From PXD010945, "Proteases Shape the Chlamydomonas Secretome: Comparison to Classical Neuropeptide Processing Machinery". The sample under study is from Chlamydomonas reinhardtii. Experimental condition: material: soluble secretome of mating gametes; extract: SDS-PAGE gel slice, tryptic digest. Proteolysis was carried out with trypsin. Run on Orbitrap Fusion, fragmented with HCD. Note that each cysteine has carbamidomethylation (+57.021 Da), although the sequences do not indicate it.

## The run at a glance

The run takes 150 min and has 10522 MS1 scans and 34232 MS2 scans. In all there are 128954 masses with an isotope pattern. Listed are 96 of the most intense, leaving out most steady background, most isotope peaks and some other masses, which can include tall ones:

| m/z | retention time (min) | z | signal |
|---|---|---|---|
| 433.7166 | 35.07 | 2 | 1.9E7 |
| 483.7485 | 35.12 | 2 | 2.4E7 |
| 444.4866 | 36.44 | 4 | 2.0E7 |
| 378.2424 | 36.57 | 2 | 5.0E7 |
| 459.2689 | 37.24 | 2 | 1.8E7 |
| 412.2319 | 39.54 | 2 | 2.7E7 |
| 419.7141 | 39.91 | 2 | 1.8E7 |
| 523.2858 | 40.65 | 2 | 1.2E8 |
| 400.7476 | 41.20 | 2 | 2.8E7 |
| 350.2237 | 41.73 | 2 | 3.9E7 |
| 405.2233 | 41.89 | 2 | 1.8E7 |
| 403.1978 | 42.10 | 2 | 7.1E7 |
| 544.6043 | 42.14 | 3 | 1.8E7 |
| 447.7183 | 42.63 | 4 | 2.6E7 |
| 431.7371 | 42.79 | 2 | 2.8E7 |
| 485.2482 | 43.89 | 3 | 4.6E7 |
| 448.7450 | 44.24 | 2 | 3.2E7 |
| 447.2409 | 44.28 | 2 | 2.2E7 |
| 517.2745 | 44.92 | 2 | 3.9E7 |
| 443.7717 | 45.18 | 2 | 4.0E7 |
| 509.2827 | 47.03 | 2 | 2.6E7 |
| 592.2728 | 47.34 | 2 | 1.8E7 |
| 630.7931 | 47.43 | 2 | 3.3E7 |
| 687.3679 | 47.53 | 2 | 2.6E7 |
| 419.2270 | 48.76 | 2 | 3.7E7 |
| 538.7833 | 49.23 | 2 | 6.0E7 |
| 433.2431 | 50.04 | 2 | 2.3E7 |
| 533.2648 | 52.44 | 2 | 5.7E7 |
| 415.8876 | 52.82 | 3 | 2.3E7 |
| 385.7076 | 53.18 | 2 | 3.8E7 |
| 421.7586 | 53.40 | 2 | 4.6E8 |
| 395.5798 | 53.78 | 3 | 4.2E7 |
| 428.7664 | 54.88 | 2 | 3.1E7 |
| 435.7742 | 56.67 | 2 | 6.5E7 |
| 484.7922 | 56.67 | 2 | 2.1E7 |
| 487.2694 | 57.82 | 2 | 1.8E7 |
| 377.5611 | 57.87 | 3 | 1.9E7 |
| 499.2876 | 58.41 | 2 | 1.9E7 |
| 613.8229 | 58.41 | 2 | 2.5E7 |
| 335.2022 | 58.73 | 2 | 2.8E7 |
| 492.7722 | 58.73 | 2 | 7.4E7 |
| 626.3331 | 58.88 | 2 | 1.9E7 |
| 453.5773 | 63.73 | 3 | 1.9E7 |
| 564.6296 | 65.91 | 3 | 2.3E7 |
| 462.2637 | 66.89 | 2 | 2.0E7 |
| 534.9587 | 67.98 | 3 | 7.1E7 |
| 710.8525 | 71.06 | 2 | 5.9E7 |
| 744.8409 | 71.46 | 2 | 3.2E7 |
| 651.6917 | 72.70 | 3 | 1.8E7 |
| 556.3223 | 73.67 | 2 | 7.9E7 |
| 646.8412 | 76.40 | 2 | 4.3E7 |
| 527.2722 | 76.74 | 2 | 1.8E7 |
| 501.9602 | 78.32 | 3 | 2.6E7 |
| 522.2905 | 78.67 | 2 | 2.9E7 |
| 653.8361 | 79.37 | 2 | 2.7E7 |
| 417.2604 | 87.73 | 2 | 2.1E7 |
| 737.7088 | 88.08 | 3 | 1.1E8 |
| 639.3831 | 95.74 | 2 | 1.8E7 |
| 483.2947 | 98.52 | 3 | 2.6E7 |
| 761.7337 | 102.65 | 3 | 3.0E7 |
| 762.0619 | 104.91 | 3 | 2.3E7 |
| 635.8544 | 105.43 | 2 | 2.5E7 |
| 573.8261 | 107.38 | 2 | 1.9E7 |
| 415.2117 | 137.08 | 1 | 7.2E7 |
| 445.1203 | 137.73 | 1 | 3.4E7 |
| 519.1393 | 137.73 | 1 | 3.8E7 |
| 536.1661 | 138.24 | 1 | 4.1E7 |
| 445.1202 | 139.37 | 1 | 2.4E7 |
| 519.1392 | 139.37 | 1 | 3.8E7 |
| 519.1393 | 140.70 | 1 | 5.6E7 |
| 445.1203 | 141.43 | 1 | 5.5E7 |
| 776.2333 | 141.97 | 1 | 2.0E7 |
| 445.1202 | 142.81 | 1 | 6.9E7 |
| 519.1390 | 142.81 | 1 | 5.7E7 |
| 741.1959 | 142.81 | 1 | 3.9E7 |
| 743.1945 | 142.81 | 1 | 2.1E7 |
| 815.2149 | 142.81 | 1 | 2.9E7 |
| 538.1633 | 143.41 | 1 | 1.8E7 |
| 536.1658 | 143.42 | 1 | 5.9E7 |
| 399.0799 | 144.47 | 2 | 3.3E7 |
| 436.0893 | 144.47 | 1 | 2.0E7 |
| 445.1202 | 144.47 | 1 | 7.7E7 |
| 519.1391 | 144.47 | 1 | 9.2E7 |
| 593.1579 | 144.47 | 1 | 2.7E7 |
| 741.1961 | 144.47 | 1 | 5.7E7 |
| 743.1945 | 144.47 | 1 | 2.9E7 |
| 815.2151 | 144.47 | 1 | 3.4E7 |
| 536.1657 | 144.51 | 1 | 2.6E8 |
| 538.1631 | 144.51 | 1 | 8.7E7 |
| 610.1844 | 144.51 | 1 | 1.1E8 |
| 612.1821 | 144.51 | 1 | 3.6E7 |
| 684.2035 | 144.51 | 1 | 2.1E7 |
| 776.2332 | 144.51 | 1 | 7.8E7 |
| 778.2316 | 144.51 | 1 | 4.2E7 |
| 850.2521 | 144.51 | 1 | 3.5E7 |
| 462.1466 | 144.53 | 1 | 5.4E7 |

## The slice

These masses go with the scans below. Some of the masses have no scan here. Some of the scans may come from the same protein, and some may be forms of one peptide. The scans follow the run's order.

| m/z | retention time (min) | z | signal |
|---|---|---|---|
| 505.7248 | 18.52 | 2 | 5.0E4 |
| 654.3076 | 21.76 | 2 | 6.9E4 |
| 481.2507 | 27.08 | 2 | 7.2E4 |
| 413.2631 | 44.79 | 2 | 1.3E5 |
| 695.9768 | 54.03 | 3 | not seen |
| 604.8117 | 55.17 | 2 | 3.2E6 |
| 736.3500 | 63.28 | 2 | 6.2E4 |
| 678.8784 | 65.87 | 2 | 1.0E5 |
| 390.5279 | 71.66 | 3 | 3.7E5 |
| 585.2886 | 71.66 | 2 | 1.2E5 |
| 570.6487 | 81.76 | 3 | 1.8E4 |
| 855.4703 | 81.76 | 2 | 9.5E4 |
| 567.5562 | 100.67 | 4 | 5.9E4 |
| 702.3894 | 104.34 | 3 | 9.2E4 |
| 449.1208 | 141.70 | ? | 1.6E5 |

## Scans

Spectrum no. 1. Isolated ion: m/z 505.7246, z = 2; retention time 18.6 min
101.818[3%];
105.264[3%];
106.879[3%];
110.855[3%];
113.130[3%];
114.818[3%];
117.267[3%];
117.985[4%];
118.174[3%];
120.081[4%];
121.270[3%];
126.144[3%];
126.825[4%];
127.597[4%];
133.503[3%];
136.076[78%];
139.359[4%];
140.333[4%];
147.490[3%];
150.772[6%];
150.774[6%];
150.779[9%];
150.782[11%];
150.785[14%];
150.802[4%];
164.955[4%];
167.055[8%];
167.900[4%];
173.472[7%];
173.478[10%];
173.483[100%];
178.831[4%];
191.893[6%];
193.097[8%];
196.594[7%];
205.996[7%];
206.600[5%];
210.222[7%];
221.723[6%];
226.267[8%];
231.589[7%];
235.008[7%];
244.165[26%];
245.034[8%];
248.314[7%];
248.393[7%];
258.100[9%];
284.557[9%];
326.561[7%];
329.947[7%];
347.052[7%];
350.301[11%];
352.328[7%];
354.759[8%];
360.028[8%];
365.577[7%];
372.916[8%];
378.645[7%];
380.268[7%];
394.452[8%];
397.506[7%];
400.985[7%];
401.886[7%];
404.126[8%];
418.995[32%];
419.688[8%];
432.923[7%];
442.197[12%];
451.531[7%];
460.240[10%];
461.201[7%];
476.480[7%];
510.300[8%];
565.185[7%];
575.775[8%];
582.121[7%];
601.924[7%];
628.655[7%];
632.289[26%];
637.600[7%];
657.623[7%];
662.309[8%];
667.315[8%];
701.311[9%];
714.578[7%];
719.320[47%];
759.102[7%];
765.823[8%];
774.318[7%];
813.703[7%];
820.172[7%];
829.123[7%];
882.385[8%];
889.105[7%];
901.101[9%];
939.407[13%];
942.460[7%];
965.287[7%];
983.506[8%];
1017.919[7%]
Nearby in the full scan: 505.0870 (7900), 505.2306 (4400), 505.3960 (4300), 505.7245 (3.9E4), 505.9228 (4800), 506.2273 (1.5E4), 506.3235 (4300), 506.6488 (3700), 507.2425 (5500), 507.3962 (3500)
Annotated peaks:
y2: 244.165
y4: 460.240
y6: 632.289
y7: 719.320
y8: 882.385
y9: 939.407
y7-18: 701.311
y9-18^2: 461.201
Y immonium: 136.076
Top candidate: AGYSGDDTPK
Confidence in the match: 99%
Other candidates: none found
From: Actin-related protein (CHLRE_06g249200v5, A0A2K3DLT7)

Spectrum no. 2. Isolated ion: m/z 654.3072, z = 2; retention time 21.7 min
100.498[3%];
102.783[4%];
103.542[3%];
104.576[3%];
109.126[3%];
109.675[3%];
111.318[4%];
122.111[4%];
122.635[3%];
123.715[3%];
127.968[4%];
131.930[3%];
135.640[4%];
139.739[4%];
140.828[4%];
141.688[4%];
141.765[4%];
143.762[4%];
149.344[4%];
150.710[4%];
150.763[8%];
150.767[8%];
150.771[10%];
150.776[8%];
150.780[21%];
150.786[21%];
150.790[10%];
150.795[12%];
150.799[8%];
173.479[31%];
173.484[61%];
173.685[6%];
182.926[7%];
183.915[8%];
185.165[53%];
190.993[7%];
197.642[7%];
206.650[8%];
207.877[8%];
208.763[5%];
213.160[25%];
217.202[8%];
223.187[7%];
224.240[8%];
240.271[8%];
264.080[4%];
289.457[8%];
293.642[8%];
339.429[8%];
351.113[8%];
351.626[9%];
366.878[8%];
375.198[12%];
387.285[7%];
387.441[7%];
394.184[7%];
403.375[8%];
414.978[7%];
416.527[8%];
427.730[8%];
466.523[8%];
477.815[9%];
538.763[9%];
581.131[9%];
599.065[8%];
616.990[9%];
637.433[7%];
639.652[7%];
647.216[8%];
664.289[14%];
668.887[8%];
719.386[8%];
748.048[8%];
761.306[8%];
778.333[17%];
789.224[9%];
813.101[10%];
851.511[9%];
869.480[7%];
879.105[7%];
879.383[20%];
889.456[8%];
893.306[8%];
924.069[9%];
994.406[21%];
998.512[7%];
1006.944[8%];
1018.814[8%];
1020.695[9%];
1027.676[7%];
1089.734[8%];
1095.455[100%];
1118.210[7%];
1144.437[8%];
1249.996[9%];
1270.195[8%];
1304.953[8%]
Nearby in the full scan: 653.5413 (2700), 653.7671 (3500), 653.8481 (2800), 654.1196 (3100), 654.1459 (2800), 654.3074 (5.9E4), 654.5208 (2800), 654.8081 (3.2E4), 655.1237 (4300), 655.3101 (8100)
Annotated peaks:
y3: 375.198
y6: 664.289
y7: 778.333
y8: 879.383
y9: 994.406
y10: 1095.455
b2: 213.160
y7-17: 761.306
a2: 185.165
Top candidate: IVTDTNSSDAER
Confidence in the match: 99%
Other candidates: none found
From: Activator of Hsp90 ATPase AHSA1-like N-terminal domain-containing protein (CHLRE_03g199300v5, A0A2K3DZH5)

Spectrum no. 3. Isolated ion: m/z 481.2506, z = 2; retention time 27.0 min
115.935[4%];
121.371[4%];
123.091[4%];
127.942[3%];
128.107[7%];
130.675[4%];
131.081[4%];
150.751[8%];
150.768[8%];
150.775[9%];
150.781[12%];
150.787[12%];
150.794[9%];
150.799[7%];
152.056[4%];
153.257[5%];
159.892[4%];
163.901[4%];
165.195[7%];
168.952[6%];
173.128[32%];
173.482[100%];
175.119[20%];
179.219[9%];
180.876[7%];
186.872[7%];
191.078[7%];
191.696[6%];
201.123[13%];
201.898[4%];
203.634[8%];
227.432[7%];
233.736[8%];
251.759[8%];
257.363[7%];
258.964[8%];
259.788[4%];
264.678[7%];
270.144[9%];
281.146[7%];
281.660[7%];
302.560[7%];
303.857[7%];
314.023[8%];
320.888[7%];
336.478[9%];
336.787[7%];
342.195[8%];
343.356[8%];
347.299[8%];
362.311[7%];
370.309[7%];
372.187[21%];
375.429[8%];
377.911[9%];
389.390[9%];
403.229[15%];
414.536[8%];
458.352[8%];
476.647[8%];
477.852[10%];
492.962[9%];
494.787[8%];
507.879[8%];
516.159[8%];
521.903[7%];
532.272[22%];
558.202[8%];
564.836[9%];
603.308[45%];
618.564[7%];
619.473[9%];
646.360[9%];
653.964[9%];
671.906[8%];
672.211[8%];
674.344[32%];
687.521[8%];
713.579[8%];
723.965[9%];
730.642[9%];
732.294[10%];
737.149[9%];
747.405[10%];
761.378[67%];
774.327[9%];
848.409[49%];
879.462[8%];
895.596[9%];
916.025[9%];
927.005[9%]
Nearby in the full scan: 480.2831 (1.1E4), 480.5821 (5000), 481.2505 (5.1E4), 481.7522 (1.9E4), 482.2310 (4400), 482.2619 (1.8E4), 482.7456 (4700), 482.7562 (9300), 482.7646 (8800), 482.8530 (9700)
Annotated peaks:
y1: 175.119
y3: 403.229
y4: 532.272
y5: 603.308
y6: 674.344
y7: 761.378
y8: 848.409
b2: 201.123
y7-18^2: 372.187
b3-18: 270.144
a2: 173.128
Top candidate: LSSAAEVER
Confidence in the match: 99%
Other candidates: none found
From: Activator of Hsp90 ATPase AHSA1-like N-terminal domain-containing protein (CHLRE_03g199300v5, A0A2K3DZH5)

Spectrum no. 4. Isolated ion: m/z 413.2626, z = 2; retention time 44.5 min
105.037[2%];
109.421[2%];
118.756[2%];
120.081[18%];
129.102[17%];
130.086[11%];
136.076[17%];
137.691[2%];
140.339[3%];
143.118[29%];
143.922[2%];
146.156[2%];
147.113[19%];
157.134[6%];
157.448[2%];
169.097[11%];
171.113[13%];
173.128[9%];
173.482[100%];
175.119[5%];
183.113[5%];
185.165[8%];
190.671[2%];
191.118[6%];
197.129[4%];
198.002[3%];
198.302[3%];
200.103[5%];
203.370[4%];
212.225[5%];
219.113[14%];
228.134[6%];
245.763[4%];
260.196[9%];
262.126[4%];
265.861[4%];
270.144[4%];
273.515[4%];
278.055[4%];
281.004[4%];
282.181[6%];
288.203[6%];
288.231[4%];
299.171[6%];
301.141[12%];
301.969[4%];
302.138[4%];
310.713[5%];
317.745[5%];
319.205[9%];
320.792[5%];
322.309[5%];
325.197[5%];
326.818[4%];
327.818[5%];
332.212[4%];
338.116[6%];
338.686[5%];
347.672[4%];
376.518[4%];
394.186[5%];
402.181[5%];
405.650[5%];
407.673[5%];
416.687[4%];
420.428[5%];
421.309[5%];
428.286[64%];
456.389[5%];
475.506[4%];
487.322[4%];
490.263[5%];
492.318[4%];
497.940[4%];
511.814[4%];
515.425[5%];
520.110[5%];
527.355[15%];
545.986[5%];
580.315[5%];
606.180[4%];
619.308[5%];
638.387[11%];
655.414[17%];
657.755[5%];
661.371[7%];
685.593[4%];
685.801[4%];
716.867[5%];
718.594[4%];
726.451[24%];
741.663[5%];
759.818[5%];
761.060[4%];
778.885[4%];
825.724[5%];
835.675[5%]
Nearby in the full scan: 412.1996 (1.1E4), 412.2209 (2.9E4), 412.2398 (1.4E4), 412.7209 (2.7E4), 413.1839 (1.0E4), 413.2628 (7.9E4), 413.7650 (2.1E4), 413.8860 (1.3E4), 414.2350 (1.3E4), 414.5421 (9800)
Annotated peaks:
y1: 147.113
y2: 260.196
y4: 428.286
y5: 527.355
y6: 655.414
y7: 726.451
b2: 171.113
b3: 299.171
y1-18: 129.102
y1-17: 130.086
y6-17: 638.387
a2: 143.118
internal PAI: 282.181
Top candidate: VAQVPAIK
Confidence in the match: 99%
Other candidates: none found
From: Uncharacterized protein (CHLRE_16g688550v5, A8JBA7)

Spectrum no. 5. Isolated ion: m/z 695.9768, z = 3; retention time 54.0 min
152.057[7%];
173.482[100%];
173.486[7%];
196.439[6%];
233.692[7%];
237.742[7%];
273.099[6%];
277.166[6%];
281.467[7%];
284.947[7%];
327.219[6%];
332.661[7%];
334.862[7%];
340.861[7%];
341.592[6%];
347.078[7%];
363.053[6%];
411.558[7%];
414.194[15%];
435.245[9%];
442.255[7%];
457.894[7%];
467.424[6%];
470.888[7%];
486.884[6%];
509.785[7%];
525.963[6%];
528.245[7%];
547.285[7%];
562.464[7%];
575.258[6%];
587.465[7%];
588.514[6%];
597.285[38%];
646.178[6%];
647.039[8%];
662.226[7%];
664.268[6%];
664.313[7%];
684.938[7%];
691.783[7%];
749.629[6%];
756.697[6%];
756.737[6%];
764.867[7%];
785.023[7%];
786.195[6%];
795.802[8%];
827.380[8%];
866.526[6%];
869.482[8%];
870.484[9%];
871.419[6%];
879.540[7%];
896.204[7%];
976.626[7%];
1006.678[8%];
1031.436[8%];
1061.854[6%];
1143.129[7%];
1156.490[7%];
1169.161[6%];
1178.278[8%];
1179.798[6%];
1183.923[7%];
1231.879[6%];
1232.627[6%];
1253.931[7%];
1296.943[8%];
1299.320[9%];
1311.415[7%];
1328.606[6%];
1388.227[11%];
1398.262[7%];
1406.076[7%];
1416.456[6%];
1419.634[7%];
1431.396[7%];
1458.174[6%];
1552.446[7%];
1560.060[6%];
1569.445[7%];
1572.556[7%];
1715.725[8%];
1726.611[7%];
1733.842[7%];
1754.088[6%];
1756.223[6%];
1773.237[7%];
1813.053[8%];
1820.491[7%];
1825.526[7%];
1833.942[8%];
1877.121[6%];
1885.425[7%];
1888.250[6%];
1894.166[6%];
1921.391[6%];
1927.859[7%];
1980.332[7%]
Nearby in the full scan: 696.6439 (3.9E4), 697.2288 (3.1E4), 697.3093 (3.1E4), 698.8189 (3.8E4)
Annotated peaks:
y9: 1031.436
b6: 664.313
b6^2: 332.661
b7: 827.380
b7^2: 414.194
b9^2: 528.245
Top candidate: RPSHADYVESDGYAFDEK
Confidence in the match: 60%
Other candidates: something else, 40%
From: Rieske domain-containing protein (CHLRE_04g219450v5, A0A2K3DU59), if the peptide is right

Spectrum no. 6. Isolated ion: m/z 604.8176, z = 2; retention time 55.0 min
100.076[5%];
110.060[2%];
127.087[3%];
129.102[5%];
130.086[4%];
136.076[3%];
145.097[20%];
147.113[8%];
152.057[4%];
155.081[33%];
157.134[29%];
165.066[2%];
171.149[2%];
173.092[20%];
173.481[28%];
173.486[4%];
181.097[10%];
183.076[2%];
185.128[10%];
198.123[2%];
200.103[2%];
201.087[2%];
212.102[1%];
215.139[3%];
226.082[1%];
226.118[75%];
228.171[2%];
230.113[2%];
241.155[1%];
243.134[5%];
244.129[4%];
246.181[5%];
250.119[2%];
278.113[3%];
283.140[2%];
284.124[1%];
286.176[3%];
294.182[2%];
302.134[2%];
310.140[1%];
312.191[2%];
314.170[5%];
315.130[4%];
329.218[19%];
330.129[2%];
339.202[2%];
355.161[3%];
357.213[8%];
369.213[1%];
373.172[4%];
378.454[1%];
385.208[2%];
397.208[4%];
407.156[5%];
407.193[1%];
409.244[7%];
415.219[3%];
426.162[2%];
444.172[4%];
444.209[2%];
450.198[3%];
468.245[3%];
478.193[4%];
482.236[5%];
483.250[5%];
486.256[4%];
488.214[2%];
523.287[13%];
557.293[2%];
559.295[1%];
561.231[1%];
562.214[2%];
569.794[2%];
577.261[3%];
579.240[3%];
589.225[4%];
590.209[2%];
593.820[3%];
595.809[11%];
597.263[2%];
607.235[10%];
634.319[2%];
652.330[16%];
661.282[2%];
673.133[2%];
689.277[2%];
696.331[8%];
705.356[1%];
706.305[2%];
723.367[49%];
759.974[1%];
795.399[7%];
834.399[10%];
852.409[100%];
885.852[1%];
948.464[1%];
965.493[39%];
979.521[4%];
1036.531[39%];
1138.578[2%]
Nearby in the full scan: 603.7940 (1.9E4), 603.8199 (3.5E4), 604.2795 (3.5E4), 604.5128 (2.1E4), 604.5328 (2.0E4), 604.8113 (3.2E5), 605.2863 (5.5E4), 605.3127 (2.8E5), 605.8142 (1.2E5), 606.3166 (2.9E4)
Annotated peaks:
y1: 147.113
y2: 246.181
y3: 409.244
y4: 523.287
y5: 652.330
y6: 723.367
y7: 852.409
y8: 965.493
y8^2: 483.250
y9: 1036.531
b2: 173.092
b3: 244.129
b4: 357.213
b5: 486.256
b6: 557.293
y1-18: 129.102
y1-17: 130.086
y2-18: 228.171
y5-18: 634.319
y6-18: 705.356
y7-18: 834.399
y8-17: 948.464
b2-18: 155.081
b3-18: 226.118
b4-18: 339.202
b5-18: 468.245
a2: 145.097
a4: 329.218
p-18^2: 595.809
internal AI-28: 157.134
internal EA-18: 183.076
internal AI: 185.128
internal EA: 201.087
internal IE-28: 215.139
internal IE: 243.134
internal NY-28: 250.119
internal NY: 278.113
internal TAI: 286.176
internal AIE: 314.170
internal AEN: 315.130
internal EAE: 330.129
internal AIEA: 385.208
internal ENY: 407.156
internal TAIE: 415.219
internal EAEN: 444.172
internal AENY: 478.193
Y immonium: 136.076
Top candidate: ATAIEAENYVK
Confidence in the match: 90%
Other candidates: none found
From: coproporphyrinogen oxidase (Cpx1, Q9S7V1)

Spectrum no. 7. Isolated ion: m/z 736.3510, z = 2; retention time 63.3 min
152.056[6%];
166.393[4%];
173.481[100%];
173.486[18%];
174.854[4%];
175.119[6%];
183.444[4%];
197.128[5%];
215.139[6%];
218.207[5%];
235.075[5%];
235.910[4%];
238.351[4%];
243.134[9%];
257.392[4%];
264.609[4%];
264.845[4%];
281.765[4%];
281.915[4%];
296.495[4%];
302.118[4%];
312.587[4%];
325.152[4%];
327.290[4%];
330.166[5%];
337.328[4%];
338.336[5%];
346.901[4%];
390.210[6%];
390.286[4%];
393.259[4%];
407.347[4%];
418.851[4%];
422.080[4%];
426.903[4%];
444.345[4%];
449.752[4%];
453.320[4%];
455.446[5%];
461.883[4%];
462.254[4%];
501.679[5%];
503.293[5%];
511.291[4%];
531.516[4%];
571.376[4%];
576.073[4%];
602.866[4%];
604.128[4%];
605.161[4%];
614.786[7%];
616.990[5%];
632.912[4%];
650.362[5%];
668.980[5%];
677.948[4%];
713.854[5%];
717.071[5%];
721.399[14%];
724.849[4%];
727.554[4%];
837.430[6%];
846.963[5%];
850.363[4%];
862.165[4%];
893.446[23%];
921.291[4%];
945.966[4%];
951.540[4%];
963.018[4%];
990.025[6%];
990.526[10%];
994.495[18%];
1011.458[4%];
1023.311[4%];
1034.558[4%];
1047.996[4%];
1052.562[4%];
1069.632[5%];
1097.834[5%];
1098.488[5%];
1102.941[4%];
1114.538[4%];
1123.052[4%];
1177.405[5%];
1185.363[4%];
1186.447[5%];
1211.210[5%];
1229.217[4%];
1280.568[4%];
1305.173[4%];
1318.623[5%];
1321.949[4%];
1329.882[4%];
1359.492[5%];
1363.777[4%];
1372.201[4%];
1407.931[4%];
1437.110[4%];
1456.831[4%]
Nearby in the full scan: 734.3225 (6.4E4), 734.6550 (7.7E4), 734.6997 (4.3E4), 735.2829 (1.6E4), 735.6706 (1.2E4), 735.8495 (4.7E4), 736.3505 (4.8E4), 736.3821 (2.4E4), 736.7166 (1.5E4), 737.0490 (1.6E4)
Annotated peaks:
y1: 175.119
y3: 390.210
y4: 503.293
y5: 650.362
y6: 721.399
y8: 893.446
y9: 994.495
y11^2: 614.786
b2: 243.134
b3: 330.166
a2: 215.139
Top candidate: LESM(ox)TGDAFLNTR as its M+1 isotope
Confidence in the match: 99%
Other candidates: none found
From: Activator of Hsp90 ATPase AHSA1-like N-terminal domain-containing protein (CHLRE_03g199300v5, A0A2K3DZH5)

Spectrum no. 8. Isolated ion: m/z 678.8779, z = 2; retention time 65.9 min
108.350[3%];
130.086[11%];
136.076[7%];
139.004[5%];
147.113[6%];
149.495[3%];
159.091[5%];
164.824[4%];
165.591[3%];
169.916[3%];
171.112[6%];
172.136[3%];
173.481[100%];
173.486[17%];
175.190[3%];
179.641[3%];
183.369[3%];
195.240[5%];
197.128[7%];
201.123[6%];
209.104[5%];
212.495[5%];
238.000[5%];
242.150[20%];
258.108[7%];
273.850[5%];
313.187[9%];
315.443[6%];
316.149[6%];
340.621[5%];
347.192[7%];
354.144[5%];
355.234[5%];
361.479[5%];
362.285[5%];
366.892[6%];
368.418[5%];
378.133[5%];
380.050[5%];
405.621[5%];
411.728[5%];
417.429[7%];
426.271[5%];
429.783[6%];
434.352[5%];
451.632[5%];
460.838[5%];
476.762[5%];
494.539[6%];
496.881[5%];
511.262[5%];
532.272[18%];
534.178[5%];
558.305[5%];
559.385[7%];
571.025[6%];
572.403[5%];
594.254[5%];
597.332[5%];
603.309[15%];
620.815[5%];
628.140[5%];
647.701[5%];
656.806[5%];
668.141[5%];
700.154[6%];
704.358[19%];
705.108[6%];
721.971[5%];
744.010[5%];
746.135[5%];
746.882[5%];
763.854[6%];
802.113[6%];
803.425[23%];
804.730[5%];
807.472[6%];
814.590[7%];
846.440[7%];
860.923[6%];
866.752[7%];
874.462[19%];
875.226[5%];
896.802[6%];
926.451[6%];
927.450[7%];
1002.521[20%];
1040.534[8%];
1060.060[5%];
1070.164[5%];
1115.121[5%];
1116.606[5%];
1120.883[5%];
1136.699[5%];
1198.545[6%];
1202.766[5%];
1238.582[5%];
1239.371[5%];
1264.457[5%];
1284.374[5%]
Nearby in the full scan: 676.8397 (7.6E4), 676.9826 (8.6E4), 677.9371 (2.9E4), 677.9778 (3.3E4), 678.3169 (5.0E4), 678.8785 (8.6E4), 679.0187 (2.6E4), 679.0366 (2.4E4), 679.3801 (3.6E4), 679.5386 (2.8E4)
Annotated peaks:
y1: 147.113
y3: 347.192
y6: 532.272
y7: 603.309
y8: 704.358
y9: 803.425
y10: 874.462
y11: 1002.521
y12^2: 558.305
b3: 242.150
b4: 355.234
y1-17: 130.086
b9-18: 807.472
internal IQA: 313.187
internal ALIQ: 426.271
Top candidate: GALIQAVTAGGAAEK
Confidence in the match: 99%
Other candidates: none found
From: Uncharacterized protein (CHLRE_01g028350v5, A8HQB3)

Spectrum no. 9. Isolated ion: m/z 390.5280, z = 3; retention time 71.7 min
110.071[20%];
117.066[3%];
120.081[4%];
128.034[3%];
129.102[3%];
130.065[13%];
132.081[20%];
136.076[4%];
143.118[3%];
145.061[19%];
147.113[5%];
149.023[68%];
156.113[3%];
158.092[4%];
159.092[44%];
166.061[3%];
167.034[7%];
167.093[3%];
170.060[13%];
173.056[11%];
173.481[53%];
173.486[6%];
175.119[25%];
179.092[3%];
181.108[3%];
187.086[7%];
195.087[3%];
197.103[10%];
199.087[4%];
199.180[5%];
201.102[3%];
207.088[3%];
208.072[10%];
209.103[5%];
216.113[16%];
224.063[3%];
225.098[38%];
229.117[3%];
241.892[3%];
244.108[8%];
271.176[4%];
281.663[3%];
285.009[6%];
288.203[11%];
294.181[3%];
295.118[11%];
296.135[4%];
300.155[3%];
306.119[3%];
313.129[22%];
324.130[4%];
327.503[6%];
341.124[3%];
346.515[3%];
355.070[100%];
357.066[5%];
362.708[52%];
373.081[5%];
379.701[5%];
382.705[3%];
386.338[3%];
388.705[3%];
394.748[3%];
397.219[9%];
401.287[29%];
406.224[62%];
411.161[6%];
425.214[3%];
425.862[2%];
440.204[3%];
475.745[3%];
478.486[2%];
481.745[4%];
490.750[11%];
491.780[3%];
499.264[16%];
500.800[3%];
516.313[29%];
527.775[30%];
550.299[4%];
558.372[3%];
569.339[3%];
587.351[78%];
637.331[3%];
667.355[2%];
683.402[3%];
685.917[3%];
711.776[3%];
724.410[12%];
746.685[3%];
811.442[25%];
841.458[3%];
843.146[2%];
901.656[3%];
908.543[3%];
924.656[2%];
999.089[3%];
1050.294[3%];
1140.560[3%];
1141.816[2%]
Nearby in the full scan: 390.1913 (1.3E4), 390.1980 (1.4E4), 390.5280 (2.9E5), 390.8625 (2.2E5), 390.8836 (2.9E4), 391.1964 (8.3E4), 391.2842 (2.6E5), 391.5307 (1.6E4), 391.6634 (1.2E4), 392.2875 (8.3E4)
Annotated peaks:
y1: 175.119
y2: 288.203
y5: 587.351
y5^2: 294.181
y6: 724.410
y6^2: 362.708
y8^2: 499.264
y9^2: 527.775
b2: 173.056
y1-17: 158.092
y2-17: 271.176
y5-18: 569.339
y8-17^2: 490.750
a2: 145.061
internal EVA: 300.155
H immonium: 110.071
Top candidate: DGCIHEVALR
Confidence in the match: 99%
Other candidates: none found
From: Peroxin/Ferlin domain-containing protein (CHLRE_12g483500v5, A0A2K3D1L1)

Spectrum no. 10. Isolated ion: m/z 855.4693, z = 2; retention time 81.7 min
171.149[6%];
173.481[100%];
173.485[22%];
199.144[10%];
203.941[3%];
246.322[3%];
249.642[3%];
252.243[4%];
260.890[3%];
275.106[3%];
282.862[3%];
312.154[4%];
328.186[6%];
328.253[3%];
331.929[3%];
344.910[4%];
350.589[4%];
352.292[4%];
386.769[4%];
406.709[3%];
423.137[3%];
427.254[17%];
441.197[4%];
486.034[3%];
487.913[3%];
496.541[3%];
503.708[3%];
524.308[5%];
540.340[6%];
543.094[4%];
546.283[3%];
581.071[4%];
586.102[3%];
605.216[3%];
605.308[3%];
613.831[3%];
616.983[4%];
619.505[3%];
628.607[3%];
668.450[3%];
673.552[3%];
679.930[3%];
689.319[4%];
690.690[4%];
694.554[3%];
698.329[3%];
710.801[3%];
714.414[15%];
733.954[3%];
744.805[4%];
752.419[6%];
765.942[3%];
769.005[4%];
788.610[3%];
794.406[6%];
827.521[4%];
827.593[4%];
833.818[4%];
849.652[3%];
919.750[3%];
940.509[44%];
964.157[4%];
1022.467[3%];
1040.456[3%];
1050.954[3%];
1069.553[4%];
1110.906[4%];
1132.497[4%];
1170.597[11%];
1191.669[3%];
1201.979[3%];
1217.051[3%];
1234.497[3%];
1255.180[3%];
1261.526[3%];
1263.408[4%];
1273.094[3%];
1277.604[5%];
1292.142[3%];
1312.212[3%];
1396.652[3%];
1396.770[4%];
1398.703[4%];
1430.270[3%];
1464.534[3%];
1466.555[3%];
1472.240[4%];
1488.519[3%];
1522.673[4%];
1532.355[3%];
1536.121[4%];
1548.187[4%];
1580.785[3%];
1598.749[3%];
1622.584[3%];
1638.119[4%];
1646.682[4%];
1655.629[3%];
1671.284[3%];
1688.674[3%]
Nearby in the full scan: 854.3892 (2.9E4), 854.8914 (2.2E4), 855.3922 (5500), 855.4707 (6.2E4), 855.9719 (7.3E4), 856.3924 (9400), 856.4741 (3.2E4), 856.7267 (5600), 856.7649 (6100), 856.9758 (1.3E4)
Annotated peaks:
y7: 714.414
y9: 940.509
y10: 1069.553
y11: 1170.597
y13: 1398.703
b2: 199.144
b4: 427.254
b5: 540.340
b7-18: 752.419
a2: 171.149
internal VID: 328.186
Top candidate: VVIDITEPEPGNTVVK
Confidence in the match: 90%
Other candidates: none found
From: Activator of Hsp90 ATPase AHSA1-like N-terminal domain-containing protein (CHLRE_03g199300v5, A0A2K3DZH5)

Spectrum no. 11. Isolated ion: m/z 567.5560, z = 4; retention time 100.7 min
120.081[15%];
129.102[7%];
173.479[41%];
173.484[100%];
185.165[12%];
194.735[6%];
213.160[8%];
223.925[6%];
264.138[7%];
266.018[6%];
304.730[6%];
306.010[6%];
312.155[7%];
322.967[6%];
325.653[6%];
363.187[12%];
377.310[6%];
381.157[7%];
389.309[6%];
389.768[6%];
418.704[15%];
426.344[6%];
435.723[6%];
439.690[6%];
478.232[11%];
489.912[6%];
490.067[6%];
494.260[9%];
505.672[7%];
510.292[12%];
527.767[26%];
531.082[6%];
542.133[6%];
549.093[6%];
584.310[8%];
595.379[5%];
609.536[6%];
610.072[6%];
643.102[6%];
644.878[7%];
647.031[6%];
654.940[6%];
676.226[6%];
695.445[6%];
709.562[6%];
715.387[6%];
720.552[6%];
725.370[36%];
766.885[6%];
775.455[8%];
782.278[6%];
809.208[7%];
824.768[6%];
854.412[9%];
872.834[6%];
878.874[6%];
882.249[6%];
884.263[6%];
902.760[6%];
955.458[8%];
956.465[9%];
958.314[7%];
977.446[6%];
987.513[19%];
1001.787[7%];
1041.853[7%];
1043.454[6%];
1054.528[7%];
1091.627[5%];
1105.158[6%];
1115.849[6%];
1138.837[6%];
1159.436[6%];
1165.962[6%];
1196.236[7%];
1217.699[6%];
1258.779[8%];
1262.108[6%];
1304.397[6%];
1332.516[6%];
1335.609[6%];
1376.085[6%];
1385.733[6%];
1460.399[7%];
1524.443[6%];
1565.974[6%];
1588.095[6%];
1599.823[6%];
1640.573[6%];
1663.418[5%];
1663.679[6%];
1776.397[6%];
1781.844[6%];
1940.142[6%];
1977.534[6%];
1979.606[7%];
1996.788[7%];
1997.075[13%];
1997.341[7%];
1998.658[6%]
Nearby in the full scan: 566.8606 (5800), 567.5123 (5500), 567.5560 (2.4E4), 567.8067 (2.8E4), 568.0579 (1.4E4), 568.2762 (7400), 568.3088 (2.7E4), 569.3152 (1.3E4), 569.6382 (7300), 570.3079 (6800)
Annotated peaks:
y4^2: 264.138
y6: 725.370
y6^2: 363.187
y7: 854.412
y8: 955.458
y8^2: 478.232
y9: 1054.528
y9^2: 527.767
y10^2: 584.310
b9: 987.513
b9^2: 494.260
y7-18^2: 418.704
F immonium: 120.081
y8 13C: 956.465
Top candidate: LSVKPEDFALLVTEPTHNTR
Confidence in the match: 90%
Other candidates: none found
From: Actin-related protein (CHLRE_06g249200v5, A0A2K3DLT7)

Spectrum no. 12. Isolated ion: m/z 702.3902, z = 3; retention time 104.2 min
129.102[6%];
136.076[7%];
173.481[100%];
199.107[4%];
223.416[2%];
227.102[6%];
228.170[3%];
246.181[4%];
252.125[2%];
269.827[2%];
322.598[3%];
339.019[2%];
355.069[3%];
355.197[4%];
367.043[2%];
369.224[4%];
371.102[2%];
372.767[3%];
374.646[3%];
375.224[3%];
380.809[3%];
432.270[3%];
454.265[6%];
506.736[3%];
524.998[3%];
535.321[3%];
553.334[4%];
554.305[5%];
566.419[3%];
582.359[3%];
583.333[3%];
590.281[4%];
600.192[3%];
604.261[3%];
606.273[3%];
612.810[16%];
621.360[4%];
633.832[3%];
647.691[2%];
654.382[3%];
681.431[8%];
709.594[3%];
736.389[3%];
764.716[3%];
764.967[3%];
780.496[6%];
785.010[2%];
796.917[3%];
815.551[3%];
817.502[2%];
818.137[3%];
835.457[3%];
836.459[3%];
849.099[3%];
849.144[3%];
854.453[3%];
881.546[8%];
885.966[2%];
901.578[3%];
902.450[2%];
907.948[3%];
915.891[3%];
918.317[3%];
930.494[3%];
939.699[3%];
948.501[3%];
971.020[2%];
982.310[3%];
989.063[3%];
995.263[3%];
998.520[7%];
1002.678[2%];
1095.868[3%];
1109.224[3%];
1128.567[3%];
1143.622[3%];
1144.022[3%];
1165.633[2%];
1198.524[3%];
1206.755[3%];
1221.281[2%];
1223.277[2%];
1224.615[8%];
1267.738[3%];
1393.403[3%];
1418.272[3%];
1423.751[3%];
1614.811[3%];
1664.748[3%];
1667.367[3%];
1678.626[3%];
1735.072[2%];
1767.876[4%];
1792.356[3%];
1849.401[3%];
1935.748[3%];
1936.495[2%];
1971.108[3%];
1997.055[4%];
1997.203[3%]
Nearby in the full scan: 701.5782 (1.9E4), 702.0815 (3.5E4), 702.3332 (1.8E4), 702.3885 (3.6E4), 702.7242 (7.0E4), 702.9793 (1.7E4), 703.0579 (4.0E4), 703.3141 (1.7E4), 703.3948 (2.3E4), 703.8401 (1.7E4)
Annotated peaks:
y2: 246.181
y3: 375.224
y5: 621.360
y6: 736.389
y7: 835.457
y8: 998.520
y10: 1224.615
y10^2: 612.810
b2: 228.170
b6: 582.359
b7: 681.431
b8: 780.496
b9: 881.546
b17^2: 930.494
y1-18: 129.102
b9-18^2: 432.270
b18-18^2: 971.020
internal PGSL: 355.197
internal PGSLV: 454.265
internal PGSLVV: 553.334
internal PEYVD: 604.261
Y immonium: 136.076
Top candidate: KVPGSLVVTPEYVDFVEVK
Confidence in the match: 99%
Other candidates: none found
From: Oxidation resistance protein 1 (CHLRE_10g439550v5, A0A2K3DAE8)

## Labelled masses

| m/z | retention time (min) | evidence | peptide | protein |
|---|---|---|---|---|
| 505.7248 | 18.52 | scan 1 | AGYSGDDTPK | Actin-related protein (A0A2K3DLT7) |
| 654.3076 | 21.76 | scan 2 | IVTDTNSSDAER | Activator of Hsp90 ATPase AHSA1-like N-terminal domain-containing protein (A0A2K3DZH5) |
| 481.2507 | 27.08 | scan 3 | LSSAAEVER | Activator of Hsp90 ATPase AHSA1-like N-terminal domain-containing protein (A0A2K3DZH5) |
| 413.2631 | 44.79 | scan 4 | VAQVPAIK | Uncharacterized protein (A8JBA7) |
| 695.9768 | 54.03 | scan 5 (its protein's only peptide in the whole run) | RPSHADYVESDGYAFDEK (uncertain) | Rieske domain-containing protein (A0A2K3DU59), if the peptide is right (rests on one peptide) |
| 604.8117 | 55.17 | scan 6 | ATAIEAENYVK | Cpx1 |
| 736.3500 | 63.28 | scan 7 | LESM(ox)TGDAFLNTR as its M+1 isotope | Activator of Hsp90 ATPase AHSA1-like N-terminal domain-containing protein (A0A2K3DZH5) |
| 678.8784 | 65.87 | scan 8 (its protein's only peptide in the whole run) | GALIQAVTAGGAAEK | Uncharacterized protein (A8HQB3) (rests on one peptide) |
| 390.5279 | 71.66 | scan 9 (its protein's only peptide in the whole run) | DGCIHEVALR | Peroxin/Ferlin domain-containing protein (A0A2K3D1L1) (rests on one peptide) |
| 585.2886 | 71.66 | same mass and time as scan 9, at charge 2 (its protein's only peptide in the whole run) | DGCIHEVALR | Peroxin/Ferlin domain-containing protein (A0A2K3D1L1) (rests on one peptide) |
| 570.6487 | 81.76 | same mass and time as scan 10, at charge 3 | VVIDITEPEPGNTVVK | Activator of Hsp90 ATPase AHSA1-like N-terminal domain-containing protein (A0A2K3DZH5) |
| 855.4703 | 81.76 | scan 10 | VVIDITEPEPGNTVVK | Activator of Hsp90 ATPase AHSA1-like N-terminal domain-containing protein (A0A2K3DZH5) |
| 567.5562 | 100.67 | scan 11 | LSVKPEDFALLVTEPTHNTR | Actin-related protein (A0A2K3DLT7) |
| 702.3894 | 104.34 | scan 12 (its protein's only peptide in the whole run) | KVPGSLVVTPEYVDFVEVK | Oxidation resistance protein 1 (A0A2K3DAE8) (rests on one peptide) |
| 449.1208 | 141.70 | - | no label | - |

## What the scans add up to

- Scans 1 and 11: 2 peptides of Actin-related protein (CHLRE_06g249200v5, A0A2K3DLT7). These scans cover residues 25-34 and 113-132 of its 206 residues.
- Scans 2, 3, 7 and 10: 4 peptides of Activator of Hsp90 ATPase AHSA1-like N-terminal domain-containing protein (CHLRE_03g199300v5, A0A2K3DZH5). These scans cover residues 62-74, 127-138, 190-198 and 299-314 of its 355 residues.